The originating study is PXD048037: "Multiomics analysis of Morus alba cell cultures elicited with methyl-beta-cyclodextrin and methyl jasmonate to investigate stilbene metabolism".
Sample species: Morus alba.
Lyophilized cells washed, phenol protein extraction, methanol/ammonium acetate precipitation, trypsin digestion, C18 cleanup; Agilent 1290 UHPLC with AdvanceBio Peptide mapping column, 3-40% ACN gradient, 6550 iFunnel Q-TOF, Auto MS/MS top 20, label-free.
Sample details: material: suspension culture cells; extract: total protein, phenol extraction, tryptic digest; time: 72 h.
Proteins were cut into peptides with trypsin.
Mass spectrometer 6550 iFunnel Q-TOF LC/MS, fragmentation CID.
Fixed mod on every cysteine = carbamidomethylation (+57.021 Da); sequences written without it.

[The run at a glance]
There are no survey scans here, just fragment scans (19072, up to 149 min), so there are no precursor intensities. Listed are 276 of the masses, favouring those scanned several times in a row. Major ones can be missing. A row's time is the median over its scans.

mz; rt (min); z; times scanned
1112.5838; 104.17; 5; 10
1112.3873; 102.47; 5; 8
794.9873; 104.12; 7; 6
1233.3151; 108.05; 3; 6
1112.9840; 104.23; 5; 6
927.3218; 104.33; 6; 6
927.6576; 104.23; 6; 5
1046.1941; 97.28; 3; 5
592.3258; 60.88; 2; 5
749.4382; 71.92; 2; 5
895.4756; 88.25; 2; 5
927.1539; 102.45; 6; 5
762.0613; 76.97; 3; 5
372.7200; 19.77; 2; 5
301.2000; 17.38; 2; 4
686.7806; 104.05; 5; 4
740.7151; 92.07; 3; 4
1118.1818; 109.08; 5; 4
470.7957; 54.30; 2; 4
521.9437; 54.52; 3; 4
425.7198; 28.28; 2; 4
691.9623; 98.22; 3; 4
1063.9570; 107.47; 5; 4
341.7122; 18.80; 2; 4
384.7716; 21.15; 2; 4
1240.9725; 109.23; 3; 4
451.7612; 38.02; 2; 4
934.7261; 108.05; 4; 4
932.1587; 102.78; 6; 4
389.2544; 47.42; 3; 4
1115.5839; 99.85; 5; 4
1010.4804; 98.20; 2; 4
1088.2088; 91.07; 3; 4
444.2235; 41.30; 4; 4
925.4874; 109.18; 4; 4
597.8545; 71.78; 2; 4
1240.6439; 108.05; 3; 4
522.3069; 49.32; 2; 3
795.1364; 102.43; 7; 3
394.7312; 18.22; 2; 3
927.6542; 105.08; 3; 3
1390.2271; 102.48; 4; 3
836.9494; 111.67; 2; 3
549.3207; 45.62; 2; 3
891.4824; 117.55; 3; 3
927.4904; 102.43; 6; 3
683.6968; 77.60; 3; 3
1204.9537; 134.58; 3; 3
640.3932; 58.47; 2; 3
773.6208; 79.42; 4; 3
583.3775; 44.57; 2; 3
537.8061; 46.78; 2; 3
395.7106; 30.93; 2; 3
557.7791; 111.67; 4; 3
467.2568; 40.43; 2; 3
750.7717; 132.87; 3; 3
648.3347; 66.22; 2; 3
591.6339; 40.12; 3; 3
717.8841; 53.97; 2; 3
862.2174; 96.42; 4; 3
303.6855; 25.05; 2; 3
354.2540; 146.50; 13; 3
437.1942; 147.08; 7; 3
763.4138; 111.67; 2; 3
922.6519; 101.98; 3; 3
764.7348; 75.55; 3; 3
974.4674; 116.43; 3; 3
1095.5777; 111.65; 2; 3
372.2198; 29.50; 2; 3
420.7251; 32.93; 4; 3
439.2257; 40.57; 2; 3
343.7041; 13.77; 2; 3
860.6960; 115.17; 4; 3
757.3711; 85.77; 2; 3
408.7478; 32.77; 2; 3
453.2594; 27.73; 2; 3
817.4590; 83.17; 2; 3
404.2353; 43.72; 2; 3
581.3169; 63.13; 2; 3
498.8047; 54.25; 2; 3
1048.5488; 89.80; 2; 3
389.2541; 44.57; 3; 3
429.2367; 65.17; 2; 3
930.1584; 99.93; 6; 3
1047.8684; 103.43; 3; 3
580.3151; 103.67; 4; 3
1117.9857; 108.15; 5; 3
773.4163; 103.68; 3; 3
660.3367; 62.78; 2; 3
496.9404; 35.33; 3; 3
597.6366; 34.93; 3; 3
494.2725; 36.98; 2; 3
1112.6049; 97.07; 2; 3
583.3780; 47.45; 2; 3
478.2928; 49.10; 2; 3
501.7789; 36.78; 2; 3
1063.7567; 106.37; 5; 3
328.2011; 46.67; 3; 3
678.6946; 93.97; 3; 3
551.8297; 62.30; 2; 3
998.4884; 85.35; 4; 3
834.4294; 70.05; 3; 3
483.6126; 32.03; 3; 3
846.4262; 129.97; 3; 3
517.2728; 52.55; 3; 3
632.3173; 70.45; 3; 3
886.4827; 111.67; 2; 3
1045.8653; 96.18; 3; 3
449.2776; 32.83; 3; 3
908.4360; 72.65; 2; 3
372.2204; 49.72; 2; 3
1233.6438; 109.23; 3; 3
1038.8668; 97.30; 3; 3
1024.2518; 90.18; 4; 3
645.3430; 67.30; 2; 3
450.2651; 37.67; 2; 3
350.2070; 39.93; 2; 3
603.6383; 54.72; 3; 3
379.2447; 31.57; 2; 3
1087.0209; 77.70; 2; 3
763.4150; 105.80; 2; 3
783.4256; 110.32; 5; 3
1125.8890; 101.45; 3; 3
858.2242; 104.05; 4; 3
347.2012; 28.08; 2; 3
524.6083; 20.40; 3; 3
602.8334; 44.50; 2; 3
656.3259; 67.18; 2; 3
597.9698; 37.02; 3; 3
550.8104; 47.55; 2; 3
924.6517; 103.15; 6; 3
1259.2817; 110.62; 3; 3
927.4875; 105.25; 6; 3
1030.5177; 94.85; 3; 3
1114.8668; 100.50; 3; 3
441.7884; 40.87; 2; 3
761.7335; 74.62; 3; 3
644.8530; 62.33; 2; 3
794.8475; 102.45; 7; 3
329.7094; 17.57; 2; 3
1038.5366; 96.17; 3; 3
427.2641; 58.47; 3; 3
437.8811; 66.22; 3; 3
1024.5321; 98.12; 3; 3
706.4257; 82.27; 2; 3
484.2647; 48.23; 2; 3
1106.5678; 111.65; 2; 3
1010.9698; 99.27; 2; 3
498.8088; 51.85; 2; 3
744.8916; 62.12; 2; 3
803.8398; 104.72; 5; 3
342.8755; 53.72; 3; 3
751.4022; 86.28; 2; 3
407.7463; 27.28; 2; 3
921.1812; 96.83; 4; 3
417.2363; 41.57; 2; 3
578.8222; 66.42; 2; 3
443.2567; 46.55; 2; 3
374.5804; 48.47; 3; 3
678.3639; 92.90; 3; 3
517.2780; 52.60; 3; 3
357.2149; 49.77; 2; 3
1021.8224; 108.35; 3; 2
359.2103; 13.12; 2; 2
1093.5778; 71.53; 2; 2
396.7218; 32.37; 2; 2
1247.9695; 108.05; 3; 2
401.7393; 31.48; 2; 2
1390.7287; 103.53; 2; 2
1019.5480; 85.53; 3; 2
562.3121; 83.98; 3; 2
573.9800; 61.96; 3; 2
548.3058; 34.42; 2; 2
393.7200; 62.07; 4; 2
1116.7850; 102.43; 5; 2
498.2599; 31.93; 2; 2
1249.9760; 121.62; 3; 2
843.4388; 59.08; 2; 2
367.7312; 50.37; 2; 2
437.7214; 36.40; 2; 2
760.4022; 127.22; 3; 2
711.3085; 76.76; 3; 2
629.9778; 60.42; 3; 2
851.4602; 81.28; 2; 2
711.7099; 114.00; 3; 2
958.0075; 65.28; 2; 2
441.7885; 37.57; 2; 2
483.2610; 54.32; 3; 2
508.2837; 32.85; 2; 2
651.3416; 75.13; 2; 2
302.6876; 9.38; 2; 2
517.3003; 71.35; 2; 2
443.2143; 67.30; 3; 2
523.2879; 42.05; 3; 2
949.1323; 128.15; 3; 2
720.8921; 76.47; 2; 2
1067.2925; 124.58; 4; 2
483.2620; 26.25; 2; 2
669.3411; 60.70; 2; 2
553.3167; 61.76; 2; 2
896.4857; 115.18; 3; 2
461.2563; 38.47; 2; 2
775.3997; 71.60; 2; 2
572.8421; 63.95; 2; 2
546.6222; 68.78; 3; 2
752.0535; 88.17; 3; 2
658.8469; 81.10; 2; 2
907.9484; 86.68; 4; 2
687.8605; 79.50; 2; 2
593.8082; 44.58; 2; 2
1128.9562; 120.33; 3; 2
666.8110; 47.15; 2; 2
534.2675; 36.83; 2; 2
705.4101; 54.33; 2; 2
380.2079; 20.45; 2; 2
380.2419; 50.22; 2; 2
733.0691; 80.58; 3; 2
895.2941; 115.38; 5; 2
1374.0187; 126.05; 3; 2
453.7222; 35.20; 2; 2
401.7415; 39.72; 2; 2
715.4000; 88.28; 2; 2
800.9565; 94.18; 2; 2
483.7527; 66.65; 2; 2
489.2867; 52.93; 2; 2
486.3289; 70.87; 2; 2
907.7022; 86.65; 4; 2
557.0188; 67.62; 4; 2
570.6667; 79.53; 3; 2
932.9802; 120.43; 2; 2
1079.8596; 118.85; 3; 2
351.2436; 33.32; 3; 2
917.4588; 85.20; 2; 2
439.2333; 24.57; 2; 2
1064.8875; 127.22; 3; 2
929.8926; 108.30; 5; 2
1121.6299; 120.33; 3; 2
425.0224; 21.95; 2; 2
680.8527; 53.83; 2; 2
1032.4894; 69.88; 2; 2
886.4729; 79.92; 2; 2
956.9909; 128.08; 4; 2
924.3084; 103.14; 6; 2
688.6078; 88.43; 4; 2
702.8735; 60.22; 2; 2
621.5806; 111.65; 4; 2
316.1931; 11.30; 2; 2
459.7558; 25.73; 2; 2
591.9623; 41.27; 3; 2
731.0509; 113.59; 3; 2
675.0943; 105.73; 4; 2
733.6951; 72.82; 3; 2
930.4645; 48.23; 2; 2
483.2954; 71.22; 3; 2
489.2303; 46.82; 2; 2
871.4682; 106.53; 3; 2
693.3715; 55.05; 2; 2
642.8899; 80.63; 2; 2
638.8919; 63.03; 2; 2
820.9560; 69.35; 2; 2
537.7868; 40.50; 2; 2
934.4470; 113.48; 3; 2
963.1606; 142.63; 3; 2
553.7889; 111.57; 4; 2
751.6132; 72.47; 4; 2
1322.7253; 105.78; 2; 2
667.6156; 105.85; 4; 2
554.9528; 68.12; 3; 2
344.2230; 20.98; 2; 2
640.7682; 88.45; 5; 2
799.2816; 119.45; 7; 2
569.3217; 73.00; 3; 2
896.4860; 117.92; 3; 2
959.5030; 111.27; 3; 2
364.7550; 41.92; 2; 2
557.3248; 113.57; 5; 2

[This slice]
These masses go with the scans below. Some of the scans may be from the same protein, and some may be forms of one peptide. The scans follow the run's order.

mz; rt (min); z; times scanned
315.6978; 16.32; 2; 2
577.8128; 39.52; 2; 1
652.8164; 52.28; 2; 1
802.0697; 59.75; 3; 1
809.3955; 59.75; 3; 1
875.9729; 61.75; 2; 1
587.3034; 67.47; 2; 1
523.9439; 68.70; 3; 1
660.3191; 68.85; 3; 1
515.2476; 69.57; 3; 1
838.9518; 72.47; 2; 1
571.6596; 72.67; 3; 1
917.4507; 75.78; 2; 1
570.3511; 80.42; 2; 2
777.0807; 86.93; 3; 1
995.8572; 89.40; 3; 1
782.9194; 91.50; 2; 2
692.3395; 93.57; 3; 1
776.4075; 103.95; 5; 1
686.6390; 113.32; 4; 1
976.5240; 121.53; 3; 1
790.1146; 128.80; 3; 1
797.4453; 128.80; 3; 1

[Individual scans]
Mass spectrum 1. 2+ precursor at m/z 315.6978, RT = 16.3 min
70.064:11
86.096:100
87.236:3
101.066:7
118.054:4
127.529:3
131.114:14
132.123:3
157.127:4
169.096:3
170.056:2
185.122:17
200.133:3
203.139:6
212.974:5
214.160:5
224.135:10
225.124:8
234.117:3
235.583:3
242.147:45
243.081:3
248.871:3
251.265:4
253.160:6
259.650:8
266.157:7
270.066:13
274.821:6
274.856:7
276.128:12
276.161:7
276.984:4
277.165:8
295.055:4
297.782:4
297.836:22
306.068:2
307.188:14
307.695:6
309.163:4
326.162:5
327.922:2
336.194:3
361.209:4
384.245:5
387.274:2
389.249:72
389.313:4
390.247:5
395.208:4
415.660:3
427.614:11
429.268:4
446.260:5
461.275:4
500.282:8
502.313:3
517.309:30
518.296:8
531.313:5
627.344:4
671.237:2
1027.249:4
Top candidate: unidentified

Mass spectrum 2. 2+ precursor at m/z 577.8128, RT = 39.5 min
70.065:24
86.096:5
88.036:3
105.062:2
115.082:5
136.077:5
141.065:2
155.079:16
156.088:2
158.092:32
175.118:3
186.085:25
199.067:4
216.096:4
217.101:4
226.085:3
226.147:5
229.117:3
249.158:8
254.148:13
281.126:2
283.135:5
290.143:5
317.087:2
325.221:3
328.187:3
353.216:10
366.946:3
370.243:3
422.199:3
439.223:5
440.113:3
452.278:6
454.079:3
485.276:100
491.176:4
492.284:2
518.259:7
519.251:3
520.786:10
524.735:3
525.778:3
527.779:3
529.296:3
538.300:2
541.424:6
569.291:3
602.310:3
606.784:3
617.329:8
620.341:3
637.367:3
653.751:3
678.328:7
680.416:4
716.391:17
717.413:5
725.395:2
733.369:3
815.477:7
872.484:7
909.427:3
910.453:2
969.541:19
Top candidate: NAPGVVVIDDR
P(correct): 99%
Source protein: aspartate-semialdehyde dehydrogenase (L484_005522, W9R0S2, Morus notabilis)
Peaks accounted for:
| m/z | ion |
|---|---|
| 175.118 | y1 |
| 290.143 | y2 |
| 518.259 | y4 |
| 617.329 | y5 |
| 716.391 | y6 |
| 815.477 | y7 |
| 872.484 | y8 |
| 969.541 | y9 |
| 485.276 | y9²⁺ |
| 520.786 | y10²⁺ |
| 186.085 | b2 |
| 283.135 | b3 |
| 439.223 | b5 |
| 538.300 | b6 |
| 637.367 | b7 |
| 422.199 | b5-NH3 |
| 620.341 | b7-NH3 |
| 158.092 | a2 |
| 569.291 | precursor-NH3²⁺ |
| 229.117 | ID internal |
| 254.148 | PGV internal |
| 328.187 | VID internal |
| 353.216 | PGVV internal |
| 70.065 | Imm-P |
| 86.096 | Imm-L/I |

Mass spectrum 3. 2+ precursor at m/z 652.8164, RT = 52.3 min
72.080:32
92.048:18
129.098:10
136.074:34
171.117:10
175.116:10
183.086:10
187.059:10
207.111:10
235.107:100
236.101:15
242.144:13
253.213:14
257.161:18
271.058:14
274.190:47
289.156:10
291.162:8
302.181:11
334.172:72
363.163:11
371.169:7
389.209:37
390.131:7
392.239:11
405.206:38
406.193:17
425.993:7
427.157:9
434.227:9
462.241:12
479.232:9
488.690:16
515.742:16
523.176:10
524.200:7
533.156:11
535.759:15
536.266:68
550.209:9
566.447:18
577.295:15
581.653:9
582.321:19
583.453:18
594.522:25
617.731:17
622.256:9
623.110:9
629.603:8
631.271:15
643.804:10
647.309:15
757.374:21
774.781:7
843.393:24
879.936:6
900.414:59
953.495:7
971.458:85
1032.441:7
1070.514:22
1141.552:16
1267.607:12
Top candidate: YAVAGSGYFDVR
P(correct): 99%
Source protein: Acireductone dioxygenase (L484_013321, W9SLZ2, Morus notabilis)
Peaks accounted for:
| m/z | ion |
|---|---|
| 175.116 | y1 |
| 274.190 | y2 |
| 389.209 | y3 |
| 843.393 | y7 |
| 900.414 | y8 |
| 971.458 | y9 |
| 1070.514 | y10 |
| 535.759 | y10²⁺ |
| 1141.552 | y11 |
| 235.107 | b2 |
| 334.172 | b3 |
| 405.206 | b4 |
| 462.241 | b5 |
| 257.161 | y2-NH3 |
| 207.111 | a2 |
| 643.804 | precursor-H2O²⁺ |
| 72.080 | Imm-V |
| 136.074 | Imm-Y |

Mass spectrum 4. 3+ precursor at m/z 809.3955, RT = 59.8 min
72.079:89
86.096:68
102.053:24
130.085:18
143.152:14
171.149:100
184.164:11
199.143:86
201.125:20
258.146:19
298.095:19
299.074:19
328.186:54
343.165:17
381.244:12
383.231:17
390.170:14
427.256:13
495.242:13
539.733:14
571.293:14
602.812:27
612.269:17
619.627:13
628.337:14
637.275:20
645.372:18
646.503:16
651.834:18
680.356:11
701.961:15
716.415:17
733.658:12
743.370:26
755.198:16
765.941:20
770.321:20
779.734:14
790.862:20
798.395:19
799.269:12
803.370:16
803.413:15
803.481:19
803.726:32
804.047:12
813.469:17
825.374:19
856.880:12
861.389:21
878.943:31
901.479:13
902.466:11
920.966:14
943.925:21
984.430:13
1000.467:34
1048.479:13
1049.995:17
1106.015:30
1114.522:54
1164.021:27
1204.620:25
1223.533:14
Top candidate: no confident match

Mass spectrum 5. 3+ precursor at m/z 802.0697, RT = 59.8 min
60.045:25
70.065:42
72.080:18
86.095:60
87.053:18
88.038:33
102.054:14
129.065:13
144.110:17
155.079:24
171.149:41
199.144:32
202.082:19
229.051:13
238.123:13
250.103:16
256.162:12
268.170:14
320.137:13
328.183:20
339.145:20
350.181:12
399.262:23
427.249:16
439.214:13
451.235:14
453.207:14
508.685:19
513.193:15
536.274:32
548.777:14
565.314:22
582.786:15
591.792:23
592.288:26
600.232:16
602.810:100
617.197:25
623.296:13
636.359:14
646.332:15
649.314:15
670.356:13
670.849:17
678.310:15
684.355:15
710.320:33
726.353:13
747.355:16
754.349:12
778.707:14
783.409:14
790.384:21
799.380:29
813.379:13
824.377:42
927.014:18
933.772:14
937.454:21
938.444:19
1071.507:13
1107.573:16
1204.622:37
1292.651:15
Top candidate: VVEVNEELNSSPGLINSSPYEK
P(correct): 99%
Source protein: Glycine cleavage system H protein (L484_009633, W9RF35, Morus notabilis)
Peaks accounted for:
| m/z | ion |
|---|---|
| 439.214 | y3 |
| 536.274 | y4 |
| 623.296 | y5 |
| 824.377 | y7 |
| 937.454 | y8 |
| 1107.573 | y10 |
| 1204.622 | y11 |
| 602.810 | y11²⁺ |
| 646.332 | y12²⁺ |
| 199.144 | b2 |
| 328.183 | b3 |
| 427.249 | b4 |
| 799.380 | b7 |
| 171.149 | a2 |
| 155.079 | PG internal |
| 202.082 | NS internal |
| 60.045 | Imm-S |
| 70.065 | Imm-P |
| 72.080 | Imm-V |
| 86.095 | Imm-L/I |
| 102.054 | Imm-E |

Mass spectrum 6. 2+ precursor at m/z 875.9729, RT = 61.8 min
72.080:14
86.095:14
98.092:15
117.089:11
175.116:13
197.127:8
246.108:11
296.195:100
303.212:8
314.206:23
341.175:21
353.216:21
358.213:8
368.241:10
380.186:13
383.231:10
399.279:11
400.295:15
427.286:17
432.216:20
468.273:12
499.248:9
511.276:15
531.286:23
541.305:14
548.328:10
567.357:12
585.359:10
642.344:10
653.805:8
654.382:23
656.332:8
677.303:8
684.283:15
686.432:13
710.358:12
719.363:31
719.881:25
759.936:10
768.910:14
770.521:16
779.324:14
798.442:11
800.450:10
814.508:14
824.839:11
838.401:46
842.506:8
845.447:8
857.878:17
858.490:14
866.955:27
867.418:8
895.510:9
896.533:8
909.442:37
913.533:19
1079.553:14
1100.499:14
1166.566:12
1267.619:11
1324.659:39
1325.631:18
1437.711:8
Top candidate: ITVLGTSGLAGSYVEQR
P(correct): 99%
Source protein: Succinate dehydrogenase subunit 5 (L484_003374, W9QQ76, Morus notabilis)
Peaks accounted for:
| m/z | ion |
|---|---|
| 175.116 | y1 |
| 432.216 | y3 |
| 531.286 | y4 |
| 838.401 | y7 |
| 909.442 | y8 |
| 1079.553 | y10 |
| 1166.566 | y11 |
| 1267.619 | y12 |
| 1324.659 | y13 |
| 1437.711 | y14 |
| 719.363 | y14²⁺ |
| 768.910 | y15²⁺ |
| 314.206 | b3 |
| 427.286 | b4 |
| 585.359 | b6 |
| 842.506 | b9 |
| 913.533 | b10 |
| 710.358 | y14-H2O²⁺ |
| 197.127 | b2-H2O |
| 296.195 | b3-H2O |
| 567.357 | b6-H2O |
| 654.382 | b7-H2O |
| 895.510 | b10-H2O |
| 866.955 | precursor-H2O²⁺ |
| 246.108 | GTS internal |
| 72.080 | Imm-V |
| 86.095 | Imm-L/I |

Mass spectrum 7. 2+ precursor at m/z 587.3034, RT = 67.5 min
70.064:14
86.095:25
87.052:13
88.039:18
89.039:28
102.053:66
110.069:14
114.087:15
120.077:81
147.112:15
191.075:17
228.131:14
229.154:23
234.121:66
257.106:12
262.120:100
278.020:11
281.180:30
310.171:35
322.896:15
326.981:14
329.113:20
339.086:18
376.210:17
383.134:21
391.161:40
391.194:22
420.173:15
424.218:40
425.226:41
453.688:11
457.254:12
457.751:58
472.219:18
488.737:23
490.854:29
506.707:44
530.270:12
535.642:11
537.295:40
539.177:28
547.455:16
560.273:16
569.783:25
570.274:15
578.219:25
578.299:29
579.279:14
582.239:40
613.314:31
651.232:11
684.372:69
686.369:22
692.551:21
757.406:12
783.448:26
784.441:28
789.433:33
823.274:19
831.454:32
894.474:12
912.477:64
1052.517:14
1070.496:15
Top candidate: NFEVFLNYK
P(correct): 99%
Source protein: phosphoenolpyruvate carboxykinase (ATP) (L484_025529, W9RZL3, Morus notabilis)
Peaks accounted for:
| m/z | ion |
|---|---|
| 147.112 | y1 |
| 310.171 | y2 |
| 424.218 | y3 |
| 537.295 | y4 |
| 684.372 | y5 |
| 783.448 | y6 |
| 912.477 | y7 |
| 530.270 | y8²⁺ |
| 262.120 | b2 |
| 391.161 | b3 |
| 894.474 | y7-H2O |
| 472.219 | b4-H2O |
| 234.121 | a2 |
| 578.299 | precursor-H2O²⁺ |
| 391.194 | LNY internal |
| 86.095 | Imm-L/I |

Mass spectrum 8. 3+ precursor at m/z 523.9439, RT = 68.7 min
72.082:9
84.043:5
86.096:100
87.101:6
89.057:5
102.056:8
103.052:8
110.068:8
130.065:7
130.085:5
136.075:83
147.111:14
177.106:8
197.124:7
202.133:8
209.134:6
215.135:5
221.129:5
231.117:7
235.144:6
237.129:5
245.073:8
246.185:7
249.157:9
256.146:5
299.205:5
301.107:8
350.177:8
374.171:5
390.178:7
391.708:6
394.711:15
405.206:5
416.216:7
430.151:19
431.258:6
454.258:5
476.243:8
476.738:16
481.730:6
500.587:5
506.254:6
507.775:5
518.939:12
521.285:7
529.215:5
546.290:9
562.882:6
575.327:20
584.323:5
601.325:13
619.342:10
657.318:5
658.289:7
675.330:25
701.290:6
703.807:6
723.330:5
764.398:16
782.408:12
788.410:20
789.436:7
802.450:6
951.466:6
Top candidate: FTTIGVYLEDNAVK
P(correct): 99%
Source protein: Chalcone-flavonone isomerase family protein (CHI, I4CHN2, Morus alba)
Peaks accounted for:
| m/z | ion |
|---|---|
| 147.111 | y1 |
| 246.185 | y2 |
| 431.258 | y4 |
| 546.290 | y5 |
| 675.330 | y6 |
| 788.410 | y7 |
| 394.711 | y7²⁺ |
| 951.466 | y8 |
| 476.243 | y8²⁺ |
| 350.177 | b3 |
| 619.342 | b6 |
| 782.408 | b7 |
| 130.085 | y1-NH3 |
| 299.205 | y3-H2O |
| 657.318 | y6-H2O |
| 231.117 | b2-H2O |
| 601.325 | b6-H2O |
| 764.398 | b7-H2O |
| 221.129 | a2 |
| 72.082 | Imm-V |
| 84.043 | Imm-E-H2O |
| 86.096 | Imm-L/I |
| 102.056 | Imm-E |
| 136.075 | Imm-Y |

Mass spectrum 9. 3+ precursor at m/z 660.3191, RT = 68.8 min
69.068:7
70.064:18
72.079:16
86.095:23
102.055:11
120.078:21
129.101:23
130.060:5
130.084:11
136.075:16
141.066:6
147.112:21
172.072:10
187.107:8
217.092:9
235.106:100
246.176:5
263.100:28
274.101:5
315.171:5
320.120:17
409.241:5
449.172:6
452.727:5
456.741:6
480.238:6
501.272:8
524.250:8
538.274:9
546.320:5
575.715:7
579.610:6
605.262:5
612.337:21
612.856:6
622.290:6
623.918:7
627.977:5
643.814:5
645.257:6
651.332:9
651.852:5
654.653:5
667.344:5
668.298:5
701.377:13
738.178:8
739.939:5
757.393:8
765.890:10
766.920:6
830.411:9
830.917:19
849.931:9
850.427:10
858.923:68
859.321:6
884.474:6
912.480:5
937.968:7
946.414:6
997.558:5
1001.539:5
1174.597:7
Top candidate: DFGEETEGLHVVQEYVK
P(correct): 90%
Source protein: 40S ribosomal protein S12 (L484_003301, W9RC98, Morus notabilis)
Peaks accounted for:
| m/z | ion |
|---|---|
| 147.112 | y1 |
| 409.241 | y3 |
| 1001.539 | y8 |
| 501.272 | y8²⁺ |
| 701.377 | y12²⁺ |
| 765.890 | y13²⁺ |
| 830.411 | y14²⁺ |
| 858.923 | y15²⁺ |
| 263.100 | b2 |
| 320.120 | b3 |
| 449.172 | b4 |
| 129.101 | y1-H2O |
| 130.084 | y1-NH3 |
| 235.106 | a2 |
| 72.079 | Imm-V |
| 86.095 | Imm-L/I |
| 102.055 | Imm-E |
| 120.078 | Imm-F |
| 136.075 | Imm-Y |

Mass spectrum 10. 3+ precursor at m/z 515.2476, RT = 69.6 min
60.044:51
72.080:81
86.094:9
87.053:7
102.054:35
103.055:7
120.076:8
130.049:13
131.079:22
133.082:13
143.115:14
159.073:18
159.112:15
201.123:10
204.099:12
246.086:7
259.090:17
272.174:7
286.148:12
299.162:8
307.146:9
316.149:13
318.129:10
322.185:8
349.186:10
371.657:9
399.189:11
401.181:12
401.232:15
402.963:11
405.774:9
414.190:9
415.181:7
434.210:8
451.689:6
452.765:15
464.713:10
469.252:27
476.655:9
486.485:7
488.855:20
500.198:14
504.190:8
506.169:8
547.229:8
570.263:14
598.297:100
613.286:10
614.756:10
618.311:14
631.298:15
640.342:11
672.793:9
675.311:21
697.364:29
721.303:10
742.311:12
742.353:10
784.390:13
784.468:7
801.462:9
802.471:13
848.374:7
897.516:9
Top candidate: SAEELTESVEFFR
P(correct): 99%
Source protein: Chalcone-flavonone isomerase family protein (CHI, I4CHN2, Morus alba)
Peaks accounted for:
| m/z | ion |
|---|---|
| 322.185 | y2 |
| 469.252 | y3 |
| 598.297 | y4 |
| 697.364 | y5 |
| 349.186 | y5²⁺ |
| 784.390 | y6 |
| 159.073 | b2 |
| 631.298 | b6 |
| 613.286 | b6-H2O |
| 742.311 | b7-H2O |
| 60.044 | a1 |
| 131.079 | a2 |
| 259.090 | EE internal |
| 316.149 | ESV internal |
| 318.129 | TES internal |
| 72.080 | Imm-V |
| 86.094 | Imm-L/I |
| 102.054 | Imm-E |

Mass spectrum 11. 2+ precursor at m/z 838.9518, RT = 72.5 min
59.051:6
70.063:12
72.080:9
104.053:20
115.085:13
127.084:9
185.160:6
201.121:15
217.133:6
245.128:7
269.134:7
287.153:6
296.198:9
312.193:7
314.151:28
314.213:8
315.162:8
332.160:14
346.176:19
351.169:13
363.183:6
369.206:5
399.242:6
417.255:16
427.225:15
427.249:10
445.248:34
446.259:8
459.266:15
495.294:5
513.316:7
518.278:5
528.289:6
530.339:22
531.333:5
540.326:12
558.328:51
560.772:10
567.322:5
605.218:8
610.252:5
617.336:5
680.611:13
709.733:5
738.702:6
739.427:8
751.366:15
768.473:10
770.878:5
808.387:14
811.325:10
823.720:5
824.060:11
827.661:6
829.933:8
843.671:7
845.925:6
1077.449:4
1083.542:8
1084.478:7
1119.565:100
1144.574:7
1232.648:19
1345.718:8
Top candidate: VTMILPLTGPQYSEK
P(correct): 99%
Source protein: Chalcone-flavonone isomerase family protein (CHI, I4CHN2, Morus alba)
Peaks accounted for:
| m/z | ion |
|---|---|
| 363.183 | y3 |
| 751.366 | y6 |
| 808.387 | y7 |
| 1119.565 | y10 |
| 1232.648 | y11 |
| 1345.718 | y12 |
| 201.121 | b2 |
| 332.160 | b3 |
| 445.248 | b4 |
| 558.328 | b5 |
| 768.473 | b7 |
| 314.151 | b3-H2O |
| 540.326 | b5-H2O |
| 417.255 | a4 |
| 530.339 | a5 |
| 829.933 | precursor-H2O²⁺ |
| 312.193 | PLT internal |
| 346.176 | TMI internal |
| 459.266 | TMIL internal |
| 70.063 | Imm-P |
| 72.080 | Imm-V |
| 104.053 | Imm-M |

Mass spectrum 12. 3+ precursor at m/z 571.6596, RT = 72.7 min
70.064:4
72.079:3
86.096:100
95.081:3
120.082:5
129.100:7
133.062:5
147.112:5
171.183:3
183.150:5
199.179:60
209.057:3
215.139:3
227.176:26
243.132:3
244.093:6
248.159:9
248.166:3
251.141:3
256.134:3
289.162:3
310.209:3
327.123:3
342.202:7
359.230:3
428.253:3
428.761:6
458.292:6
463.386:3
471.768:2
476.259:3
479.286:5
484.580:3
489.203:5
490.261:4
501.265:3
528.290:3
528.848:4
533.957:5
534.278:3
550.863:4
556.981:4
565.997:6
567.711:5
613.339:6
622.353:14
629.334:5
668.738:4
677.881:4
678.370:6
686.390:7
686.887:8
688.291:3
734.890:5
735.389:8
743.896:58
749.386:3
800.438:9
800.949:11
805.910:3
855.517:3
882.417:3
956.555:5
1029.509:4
Top candidate: LLDQTSVTHLFPITK
P(correct): 99%
Source protein: Proteasome subunit alpha type-6 (L484_008166, W9SHH6, Morus notabilis)
Peaks accounted for:
| m/z | ion |
|---|---|
| 147.112 | y1 |
| 248.159 | y2 |
| 458.292 | y4 |
| 855.517 | y7 |
| 428.253 | y7²⁺ |
| 956.555 | y8 |
| 622.353 | y11²⁺ |
| 686.390 | y12²⁺ |
| 743.896 | y13²⁺ |
| 800.438 | y14²⁺ |
| 227.176 | b2 |
| 342.202 | b3 |
| 129.100 | y1-H2O |
| 613.339 | y11-H2O²⁺ |
| 677.881 | y12-NH3²⁺ |
| 734.890 | y13-H2O²⁺ |
| 735.389 | y13-NH3²⁺ |
| 199.179 | a2 |
| 215.139 | IT internal |
| 244.093 | DQ internal |
| 70.064 | Imm-P |
| 72.079 | Imm-V |
| 86.096 | Imm-L/I |
| 120.082 | Imm-F |
| 686.887 | y12²⁺ iso1 |

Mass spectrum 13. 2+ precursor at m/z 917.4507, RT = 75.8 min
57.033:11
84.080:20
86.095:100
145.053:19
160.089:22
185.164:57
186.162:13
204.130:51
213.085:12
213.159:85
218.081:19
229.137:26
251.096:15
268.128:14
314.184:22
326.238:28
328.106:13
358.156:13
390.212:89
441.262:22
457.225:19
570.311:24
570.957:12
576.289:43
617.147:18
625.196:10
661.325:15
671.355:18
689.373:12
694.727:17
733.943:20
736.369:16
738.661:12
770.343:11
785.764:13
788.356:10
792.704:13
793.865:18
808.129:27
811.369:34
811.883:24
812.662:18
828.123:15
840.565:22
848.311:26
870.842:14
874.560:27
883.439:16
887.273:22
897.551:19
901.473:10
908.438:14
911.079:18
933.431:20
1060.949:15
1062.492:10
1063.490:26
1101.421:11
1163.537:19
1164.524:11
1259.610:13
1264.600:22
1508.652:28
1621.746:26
Top candidate: IVIDETTEDELWWGK
P(correct): 99%
Source protein: phosphoenolpyruvate carboxykinase (ATP) (L484_025529, W9RZL3, Morus notabilis)
Peaks accounted for:
| m/z | ion |
|---|---|
| 390.212 | y3 |
| 576.289 | y4 |
| 689.373 | y5 |
| 933.431 | y7 |
| 1062.492 | y8 |
| 1163.537 | y9 |
| 1264.600 | y10 |
| 1508.652 | y12 |
| 1621.746 | y13 |
| 811.369 | y13²⁺ |
| 213.159 | b2 |
| 326.238 | b3 |
| 441.262 | b4 |
| 570.311 | b5 |
| 671.355 | b6 |
| 883.439 | b8-H2O |
| 185.164 | a2 |
| 908.438 | precursor-H2O²⁺ |
| 358.156 | IDE internal |
| 457.225 | VIDE internal |
| 84.080 | Imm-K-NH3 |
| 86.095 | Imm-L/I |

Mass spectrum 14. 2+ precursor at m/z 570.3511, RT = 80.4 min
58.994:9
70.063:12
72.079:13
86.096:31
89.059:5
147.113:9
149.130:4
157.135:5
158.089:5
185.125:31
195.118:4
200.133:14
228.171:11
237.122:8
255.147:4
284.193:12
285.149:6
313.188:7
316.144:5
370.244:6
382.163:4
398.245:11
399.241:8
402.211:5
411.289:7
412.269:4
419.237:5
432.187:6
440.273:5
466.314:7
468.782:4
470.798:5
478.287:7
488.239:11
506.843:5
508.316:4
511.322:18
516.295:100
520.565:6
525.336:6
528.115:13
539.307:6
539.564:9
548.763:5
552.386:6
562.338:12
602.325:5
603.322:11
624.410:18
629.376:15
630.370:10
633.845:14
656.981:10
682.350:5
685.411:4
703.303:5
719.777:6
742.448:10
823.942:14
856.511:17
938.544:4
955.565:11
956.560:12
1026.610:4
Top candidate: LAVNLIPFPR
P(correct): 99%
Source protein: Tubulin beta chain (L484_023628, W9RGU1, Morus notabilis)
Peaks accounted for:
| m/z | ion |
|---|---|
| 419.237 | y3 |
| 516.295 | y4 |
| 629.376 | y5 |
| 742.448 | y6 |
| 856.511 | y7 |
| 955.565 | y8 |
| 478.287 | y8²⁺ |
| 1026.610 | y9 |
| 185.125 | b2 |
| 284.193 | b3 |
| 398.245 | b4 |
| 511.322 | b5 |
| 624.410 | b6 |
| 255.147 | y2-NH3 |
| 402.211 | y3-NH3 |
| 938.544 | y8-NH3 |
| 157.135 | a2 |
| 370.244 | a4 |
| 70.063 | Imm-P |
| 72.079 | Imm-V |
| 86.096 | Imm-L/I |
| 956.560 | y8 iso1 |

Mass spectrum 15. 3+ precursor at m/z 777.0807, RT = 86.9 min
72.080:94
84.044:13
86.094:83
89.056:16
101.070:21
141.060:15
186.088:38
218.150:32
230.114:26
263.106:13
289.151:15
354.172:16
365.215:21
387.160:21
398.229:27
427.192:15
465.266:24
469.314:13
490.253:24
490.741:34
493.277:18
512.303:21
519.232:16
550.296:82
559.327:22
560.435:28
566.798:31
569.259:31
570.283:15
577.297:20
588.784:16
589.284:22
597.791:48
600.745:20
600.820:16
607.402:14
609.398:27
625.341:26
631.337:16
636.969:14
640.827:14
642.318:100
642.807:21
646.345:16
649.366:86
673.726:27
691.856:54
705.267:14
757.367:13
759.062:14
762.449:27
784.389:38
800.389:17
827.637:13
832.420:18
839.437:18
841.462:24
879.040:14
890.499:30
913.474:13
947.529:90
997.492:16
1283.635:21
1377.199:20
Top candidate: KGEYVYVSAASGAVGQLVGQFAK
P(correct): 99%
Source protein: NADP-dependent alkenal double bond reductase P2 (L484_020362, W9S476, Morus notabilis)
Peaks accounted for:
| m/z | ion |
|---|---|
| 218.150 | y2 |
| 365.215 | y3 |
| 493.277 | y4 |
| 550.296 | y5 |
| 649.366 | y6 |
| 762.449 | y7 |
| 890.499 | y8 |
| 947.529 | y9 |
| 559.327 | y11²⁺ |
| 631.337 | y13²⁺ |
| 577.297 | b5 |
| 289.151 | b5²⁺ |
| 839.437 | b7 |
| 997.492 | b9 |
| 1283.635 | b13 |
| 642.318 | b13²⁺ |
| 691.856 | b14²⁺ |
| 784.389 | b16²⁺ |
| 490.253 | b9-H2O²⁺ |
| 490.741 | b9-NH3²⁺ |
| 597.791 | b12-H2O²⁺ |
| 832.420 | b17-NH3²⁺ |
| 186.088 | GQ internal |
| 230.114 | SAA internal |
| 72.080 | Imm-V |
| 84.044 | Imm-E-H2O |
| 86.094 | Imm-L/I |
| 101.070 | Imm-Q |

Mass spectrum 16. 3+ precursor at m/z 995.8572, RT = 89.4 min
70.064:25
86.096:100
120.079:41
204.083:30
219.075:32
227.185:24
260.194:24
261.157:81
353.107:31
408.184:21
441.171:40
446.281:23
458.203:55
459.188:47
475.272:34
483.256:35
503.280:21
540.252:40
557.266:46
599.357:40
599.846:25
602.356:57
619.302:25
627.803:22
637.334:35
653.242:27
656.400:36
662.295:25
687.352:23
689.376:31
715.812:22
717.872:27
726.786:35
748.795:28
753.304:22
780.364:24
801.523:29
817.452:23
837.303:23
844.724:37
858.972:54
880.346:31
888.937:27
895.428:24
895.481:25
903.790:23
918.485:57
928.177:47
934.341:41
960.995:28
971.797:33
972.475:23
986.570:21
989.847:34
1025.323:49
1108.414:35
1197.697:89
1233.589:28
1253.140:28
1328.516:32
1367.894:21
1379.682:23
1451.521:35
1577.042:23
Top candidate: FIEVFKDQNFPPGSSILFTQSPTGSLK with an M+1 precursor
P(correct): 80%
Source protein: Chalcone-flavonone isomerase family protein (CHI, I4CHN2, Morus alba), if the peptide is right
Peaks accounted for:
| m/z | ion |
|---|---|
| 260.194 | y2 |
| 602.356 | y6 |
| 689.376 | y7 |
| 817.452 | y8 |
| 918.485 | y9 |
| 858.972 | y17²⁺ |
| 261.157 | b2 |
| 895.428 | b16-NH3²⁺ |
| 989.847 | precursor-NH3³⁺ |
| 70.064 | Imm-P |
| 86.096 | Imm-L/I |
| 120.079 | Imm-F |

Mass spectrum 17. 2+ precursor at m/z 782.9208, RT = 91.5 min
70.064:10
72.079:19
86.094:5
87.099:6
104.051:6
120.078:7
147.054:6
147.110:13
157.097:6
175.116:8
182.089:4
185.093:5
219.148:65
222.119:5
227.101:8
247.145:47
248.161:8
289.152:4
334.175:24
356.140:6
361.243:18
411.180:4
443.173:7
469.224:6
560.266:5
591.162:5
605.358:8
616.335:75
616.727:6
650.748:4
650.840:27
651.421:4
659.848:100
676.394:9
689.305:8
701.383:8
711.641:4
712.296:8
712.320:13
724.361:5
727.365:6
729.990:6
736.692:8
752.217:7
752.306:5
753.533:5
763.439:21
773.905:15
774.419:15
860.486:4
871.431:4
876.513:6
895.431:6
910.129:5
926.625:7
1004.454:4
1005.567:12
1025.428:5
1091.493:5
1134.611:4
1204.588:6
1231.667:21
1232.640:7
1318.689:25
Top candidate: not identified

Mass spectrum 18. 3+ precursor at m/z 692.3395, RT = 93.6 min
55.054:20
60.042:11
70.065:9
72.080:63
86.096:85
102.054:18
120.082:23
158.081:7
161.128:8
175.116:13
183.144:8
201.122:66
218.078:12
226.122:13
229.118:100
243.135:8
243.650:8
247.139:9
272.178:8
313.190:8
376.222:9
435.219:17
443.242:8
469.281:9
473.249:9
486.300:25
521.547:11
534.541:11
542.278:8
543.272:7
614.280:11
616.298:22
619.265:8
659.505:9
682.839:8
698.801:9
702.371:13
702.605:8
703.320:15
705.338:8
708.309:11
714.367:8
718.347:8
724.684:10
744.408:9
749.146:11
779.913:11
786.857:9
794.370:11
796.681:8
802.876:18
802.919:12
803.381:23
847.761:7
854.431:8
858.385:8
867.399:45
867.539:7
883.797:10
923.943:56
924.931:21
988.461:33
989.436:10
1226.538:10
Top candidate: VEIESLFDGVDFSEPLTR + a sodium ion in place of a proton (+21.982 Da) (site open)
P(correct): 90%
Source protein: Luminal-binding protein 5 (L484_007819, W9RWI9, Morus notabilis)
Peaks accounted for:
| m/z | ion |
|---|---|
| 175.116 | y1 |
| 486.300 | y4 |
| 243.650 | y4²⁺ |
| 702.371 | y6 |
| 543.272 | y9²⁺ |
| 802.876 | y14²⁺ |
| 867.399 | y15²⁺ |
| 923.943 | y16²⁺ |
| 616.298 | y16³⁺ |
| 988.461 | y17²⁺ |
| 229.118 | b2 |
| 1226.538 | b11 |
| 469.281 | y4-NH3 |
| 794.370 | y14-NH3²⁺ |
| 858.385 | y15-H2O²⁺ |
| 201.122 | a2 |
| 70.065 | Imm-P |
| 72.080 | Imm-V |
| 86.096 | Imm-L/I |
| 102.054 | Imm-E |
| 120.082 | Imm-F |
| 803.381 | y14²⁺ iso1 |

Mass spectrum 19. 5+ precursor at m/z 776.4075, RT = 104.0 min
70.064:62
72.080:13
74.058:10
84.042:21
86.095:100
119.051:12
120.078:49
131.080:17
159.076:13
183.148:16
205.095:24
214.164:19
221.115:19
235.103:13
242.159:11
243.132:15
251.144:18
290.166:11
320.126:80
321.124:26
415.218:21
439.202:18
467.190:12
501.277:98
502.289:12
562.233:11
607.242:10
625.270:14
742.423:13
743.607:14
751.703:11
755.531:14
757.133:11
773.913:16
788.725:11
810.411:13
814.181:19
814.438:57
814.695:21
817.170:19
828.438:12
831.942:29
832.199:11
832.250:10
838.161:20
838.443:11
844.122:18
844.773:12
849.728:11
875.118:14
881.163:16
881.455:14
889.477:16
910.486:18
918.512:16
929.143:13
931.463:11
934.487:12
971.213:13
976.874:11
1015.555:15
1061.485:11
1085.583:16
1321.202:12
Top candidate: FGDFSAPLDEALIHVSLDLSGRPHLGYDLQIPTQR
P(correct): 60%
Source protein: Imidazoleglycerol-phosphate dehydratase (L484_004457, W9QM52, Morus notabilis), if the peptide is right
Peaks accounted for:
| m/z | ion |
|---|---|
| 501.277 | y4 |
| 251.144 | y4²⁺ |
| 742.423 | y6 |
| 976.874 | y26³⁺ |
| 205.095 | b2 |
| 320.126 | b3 |
| 467.190 | b4 |
| 625.270 | b6 |
| 838.443 | y14-H2O²⁺ |
| 910.486 | y16-H2O²⁺ |
| 607.242 | b6-H2O |
| 439.202 | a4 |
| 131.080 | SA-CO internal |
| 159.076 | SA internal |
| 415.218 | VSLD internal |
| 70.064 | Imm-P |
| 72.080 | Imm-V |
| 86.095 | Imm-L/I |
| 120.078 | Imm-F |

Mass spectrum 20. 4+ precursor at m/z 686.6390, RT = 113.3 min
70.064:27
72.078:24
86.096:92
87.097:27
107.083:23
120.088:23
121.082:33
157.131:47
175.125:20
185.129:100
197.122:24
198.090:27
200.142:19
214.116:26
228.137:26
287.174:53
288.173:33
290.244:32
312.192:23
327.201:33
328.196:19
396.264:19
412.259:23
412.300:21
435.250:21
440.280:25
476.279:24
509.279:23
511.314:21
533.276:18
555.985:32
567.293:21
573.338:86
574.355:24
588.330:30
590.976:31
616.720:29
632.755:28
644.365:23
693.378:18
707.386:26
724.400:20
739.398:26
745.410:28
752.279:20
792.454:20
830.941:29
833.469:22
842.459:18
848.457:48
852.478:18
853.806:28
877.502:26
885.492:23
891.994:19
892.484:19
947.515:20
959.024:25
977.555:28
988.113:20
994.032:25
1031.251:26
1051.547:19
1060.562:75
Top candidate: LAVNLIPFPRLHFFMVGFAPLTSR
P(correct): 90%
Source protein: Tubulin beta chain (L484_023628, W9RGU1, Morus notabilis)
Peaks accounted for:
| m/z | ion |
|---|---|
| 476.279 | y4 |
| 573.338 | y5 |
| 287.174 | y5²⁺ |
| 644.365 | y6 |
| 848.457 | y8 |
| 947.515 | y9 |
| 1060.562 | y18²⁺ |
| 707.386 | y18³⁺ |
| 853.806 | y22³⁺ |
| 877.502 | y23³⁺ |
| 185.129 | b2 |
| 511.314 | b5 |
| 833.469 | b14²⁺ |
| 555.985 | b14³⁺ |
| 724.400 | b19³⁺ |
| 1051.547 | y18-H2O²⁺ |
| 157.131 | a2 |
| 214.116 | VN internal |
| 312.192 | PLT internal |
| 327.201 | VNL internal |
| 70.064 | Imm-P |
| 72.078 | Imm-V |
| 86.096 | Imm-L/I |

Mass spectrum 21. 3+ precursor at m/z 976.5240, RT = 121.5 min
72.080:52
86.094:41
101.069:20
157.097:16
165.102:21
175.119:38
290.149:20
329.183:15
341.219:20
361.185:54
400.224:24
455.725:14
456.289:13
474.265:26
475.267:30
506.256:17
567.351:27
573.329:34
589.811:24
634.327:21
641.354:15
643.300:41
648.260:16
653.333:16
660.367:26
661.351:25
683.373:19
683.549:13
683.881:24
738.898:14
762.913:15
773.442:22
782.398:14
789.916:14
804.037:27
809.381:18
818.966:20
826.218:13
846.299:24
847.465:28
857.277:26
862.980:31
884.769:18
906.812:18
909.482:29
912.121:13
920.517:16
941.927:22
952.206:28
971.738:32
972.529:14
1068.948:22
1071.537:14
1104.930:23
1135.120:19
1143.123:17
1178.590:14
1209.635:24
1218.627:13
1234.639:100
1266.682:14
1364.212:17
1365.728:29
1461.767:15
Top candidate: SLQENAPSLAVVGVTGAVGQEFLSVLADR
P(correct): 99%
Source protein: aspartate-semialdehyde dehydrogenase (L484_005522, W9R0S2, Morus notabilis)
Peaks accounted for:
| m/z | ion |
|---|---|
| 175.119 | y1 |
| 290.149 | y2 |
| 361.185 | y3 |
| 474.265 | y4 |
| 573.329 | y5 |
| 660.367 | y6 |
| 773.442 | y7 |
| 920.517 | y8 |
| 1234.639 | y11 |
| 1461.767 | y14 |
| 909.482 | y18²⁺ |
| 1143.123 | y23²⁺ |
| 1364.212 | y27²⁺ |
| 329.183 | b3 |
| 643.300 | b6 |
| 1209.635 | b12 |
| 1266.682 | b13 |
| 1365.728 | b14 |
| 809.381 | b8-H2O |
| 157.097 | VG internal |
| 567.351 | PSLAVV internal |
| 72.080 | Imm-V |
| 86.094 | Imm-L/I |
| 101.069 | Imm-Q |

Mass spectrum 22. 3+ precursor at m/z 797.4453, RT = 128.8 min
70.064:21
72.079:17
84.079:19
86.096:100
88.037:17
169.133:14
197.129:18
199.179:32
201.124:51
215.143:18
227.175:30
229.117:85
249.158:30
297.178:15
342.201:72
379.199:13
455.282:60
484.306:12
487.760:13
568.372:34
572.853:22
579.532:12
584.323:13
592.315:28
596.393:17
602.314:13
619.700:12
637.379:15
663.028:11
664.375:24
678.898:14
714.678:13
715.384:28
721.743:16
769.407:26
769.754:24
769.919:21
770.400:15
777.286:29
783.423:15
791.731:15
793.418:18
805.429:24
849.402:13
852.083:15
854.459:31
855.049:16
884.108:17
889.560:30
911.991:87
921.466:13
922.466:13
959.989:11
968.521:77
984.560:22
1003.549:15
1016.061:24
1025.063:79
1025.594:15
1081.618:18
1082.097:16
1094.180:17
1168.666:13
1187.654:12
Top candidate: DILLLDVAPLTLGIETVGGVMTK and a sodium ion in place of a proton (+21.982 Da), position not fixed by the fragments
P(correct): 40%
Source protein: Luminal-binding protein 5 (L484_007819, W9RWI9, Morus notabilis), if the peptide is right
Peaks accounted for:
| m/z | ion |
|---|---|
| 379.199 | y3 |
| 592.315 | y6 |
| 769.407 | y15²⁺ |
| 854.459 | y17²⁺ |
| 911.991 | y18²⁺ |
| 968.521 | y19²⁺ |
| 1025.063 | y20²⁺ |
| 1081.618 | y21²⁺ |
| 229.117 | b2 |
| 342.201 | b3 |
| 455.282 | b4 |
| 568.372 | b5 |
| 1016.061 | y20-H2O²⁺ |
| 201.124 | a2 |
| 199.179 | IL-CO internal |
| 227.175 | IL internal |
| 70.064 | Imm-P |
| 72.079 | Imm-V |
| 86.096 | Imm-L/I |

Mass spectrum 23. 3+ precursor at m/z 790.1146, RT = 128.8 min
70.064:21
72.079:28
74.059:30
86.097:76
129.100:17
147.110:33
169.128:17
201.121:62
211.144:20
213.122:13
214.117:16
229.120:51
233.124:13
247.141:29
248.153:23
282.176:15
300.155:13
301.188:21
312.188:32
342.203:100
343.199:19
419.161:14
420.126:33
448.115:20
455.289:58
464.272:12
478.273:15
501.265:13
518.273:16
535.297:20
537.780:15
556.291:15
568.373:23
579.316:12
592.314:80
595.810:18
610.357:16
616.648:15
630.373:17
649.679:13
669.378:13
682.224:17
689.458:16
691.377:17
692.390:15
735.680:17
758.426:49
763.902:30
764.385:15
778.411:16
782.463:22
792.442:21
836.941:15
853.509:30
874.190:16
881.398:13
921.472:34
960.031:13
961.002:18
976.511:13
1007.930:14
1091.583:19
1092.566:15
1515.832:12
Top candidate: DILLLDVAPLTLGIETVGGVMTK
P(correct): 90%
Source protein: Luminal-binding protein 5 (L484_007819, W9RWI9, Morus notabilis)
Peaks accounted for:
| m/z | ion |
|---|---|
| 147.110 | y1 |
| 478.273 | y4 |
| 535.297 | y5 |
| 592.314 | y6 |
| 691.377 | y7 |
| 792.442 | y8 |
| 921.472 | y9 |
| 1091.583 | y11 |
| 1515.832 | y15 |
| 758.426 | y15²⁺ |
| 229.120 | b2 |
| 342.203 | b3 |
| 455.289 | b4 |
| 568.373 | b5 |
| 782.463 | b7 |
| 853.509 | b8 |
| 518.273 | y5-NH3 |
| 537.780 | y11-NH3²⁺ |
| 201.121 | a2 |
| 211.144 | PL internal |
| 214.117 | VGG internal |
| 300.155 | GIE internal |
| 70.064 | Imm-P |
| 72.079 | Imm-V |
| 86.097 | Imm-L/I |

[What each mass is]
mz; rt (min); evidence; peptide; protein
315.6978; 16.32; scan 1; unlabelled; -
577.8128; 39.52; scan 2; NAPGVVVIDDR; aspartate-semialdehyde dehydrogenase (W9R0S2)
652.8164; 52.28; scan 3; YAVAGSGYFDVR; Acireductone dioxygenase (W9SLZ2)
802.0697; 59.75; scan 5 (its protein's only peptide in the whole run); VVEVNEELNSSPGLINSSPYEK; Glycine cleavage system H protein (W9RF35) (rests on one peptide)
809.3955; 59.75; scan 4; unlabelled; -
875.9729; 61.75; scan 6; ITVLGTSGLAGSYVEQR; Succinate dehydrogenase subunit 5 (W9QQ76)
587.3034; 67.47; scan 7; NFEVFLNYK; phosphoenolpyruvate carboxykinase (ATP) (W9RZL3)
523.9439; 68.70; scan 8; FTTIGVYLEDNAVK; CHI
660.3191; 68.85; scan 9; DFGEETEGLHVVQEYVK; 40S ribosomal protein S12 (W9RC98)
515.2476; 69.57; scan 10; SAEELTESVEFFR; CHI
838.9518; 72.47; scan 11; VTMILPLTGPQYSEK; CHI
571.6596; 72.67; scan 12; LLDQTSVTHLFPITK; Proteasome subunit alpha type-6 (W9SHH6)
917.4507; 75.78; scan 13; IVIDETTEDELWWGK; phosphoenolpyruvate carboxykinase (ATP) (W9RZL3)
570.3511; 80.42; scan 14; LAVNLIPFPR; Tubulin beta chain (W9RGU1)
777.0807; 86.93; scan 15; KGEYVYVSAASGAVGQLVGQFAK; NADP-dependent alkenal double bond reductase P2 (W9S476)
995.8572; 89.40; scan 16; FIEVFKDQNFPPGSSILFTQSPTGSLK with an M+1 precursor (uncertain); CHI, if the peptide is right
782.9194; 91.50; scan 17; unlabelled; -
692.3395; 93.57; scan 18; VEIESLFDGVDFSEPLTR and a sodium ion in place of a proton (+21.982 Da), position not fixed by the fragments; Luminal-binding protein 5 (W9RWI9)
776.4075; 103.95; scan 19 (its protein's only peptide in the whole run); FGDFSAPLDEALIHVSLDLSGRPHLGYDLQIPTQR (uncertain); Imidazoleglycerol-phosphate dehydratase (W9QM52), if the peptide is right (rests on one peptide)
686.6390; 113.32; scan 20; LAVNLIPFPRLHFFMVGFAPLTSR; Tubulin beta chain (W9RGU1)
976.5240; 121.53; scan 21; SLQENAPSLAVVGVTGAVGQEFLSVLADR; aspartate-semialdehyde dehydrogenase (W9R0S2)
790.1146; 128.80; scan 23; DILLLDVAPLTLGIETVGGVMTK; Luminal-binding protein 5 (W9RWI9)
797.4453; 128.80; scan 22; DILLLDVAPLTLGIETVGGVMTK and a sodium ion in place of a proton (+21.982 Da), position not fixed by the fragments (only a guess); Luminal-binding protein 5 (W9RWI9), if the peptide is right

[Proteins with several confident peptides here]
- Scans 2 and 21: 2 peptides of aspartate-semialdehyde dehydrogenase (L484_005522, W9R0S2, Morus notabilis). These scans cover residues 34-62 and 307-317 of its 376 residues.
- Scans 7 and 13: 2 peptides of phosphoenolpyruvate carboxykinase (ATP) (L484_025529, W9RZL3, Morus notabilis). These scans cover residues 192-206 and 641-649 of its 667 residues.
- Scans 8, 10 and 11: 3 peptides of Chalcone-flavonone isomerase family protein (CHI, I4CHN2, Morus alba). These scans cover residues 48-61, 71-83 and 96-110 of its 219 residues. Scan 16 may belong here too.
- Scans 14 and 20: 2 peptides of Tubulin beta chain (L484_023628, W9RGU1, Morus notabilis). These scans cover residues 253-276 of its 447 residues.
- Scans 18 and 23: 2 peptides of Luminal-binding protein 5 (L484_007819, W9RWI9, Morus notabilis). These scans cover residues 314-331 and 422-444 of its 667 residues. Scan 22 may belong here too.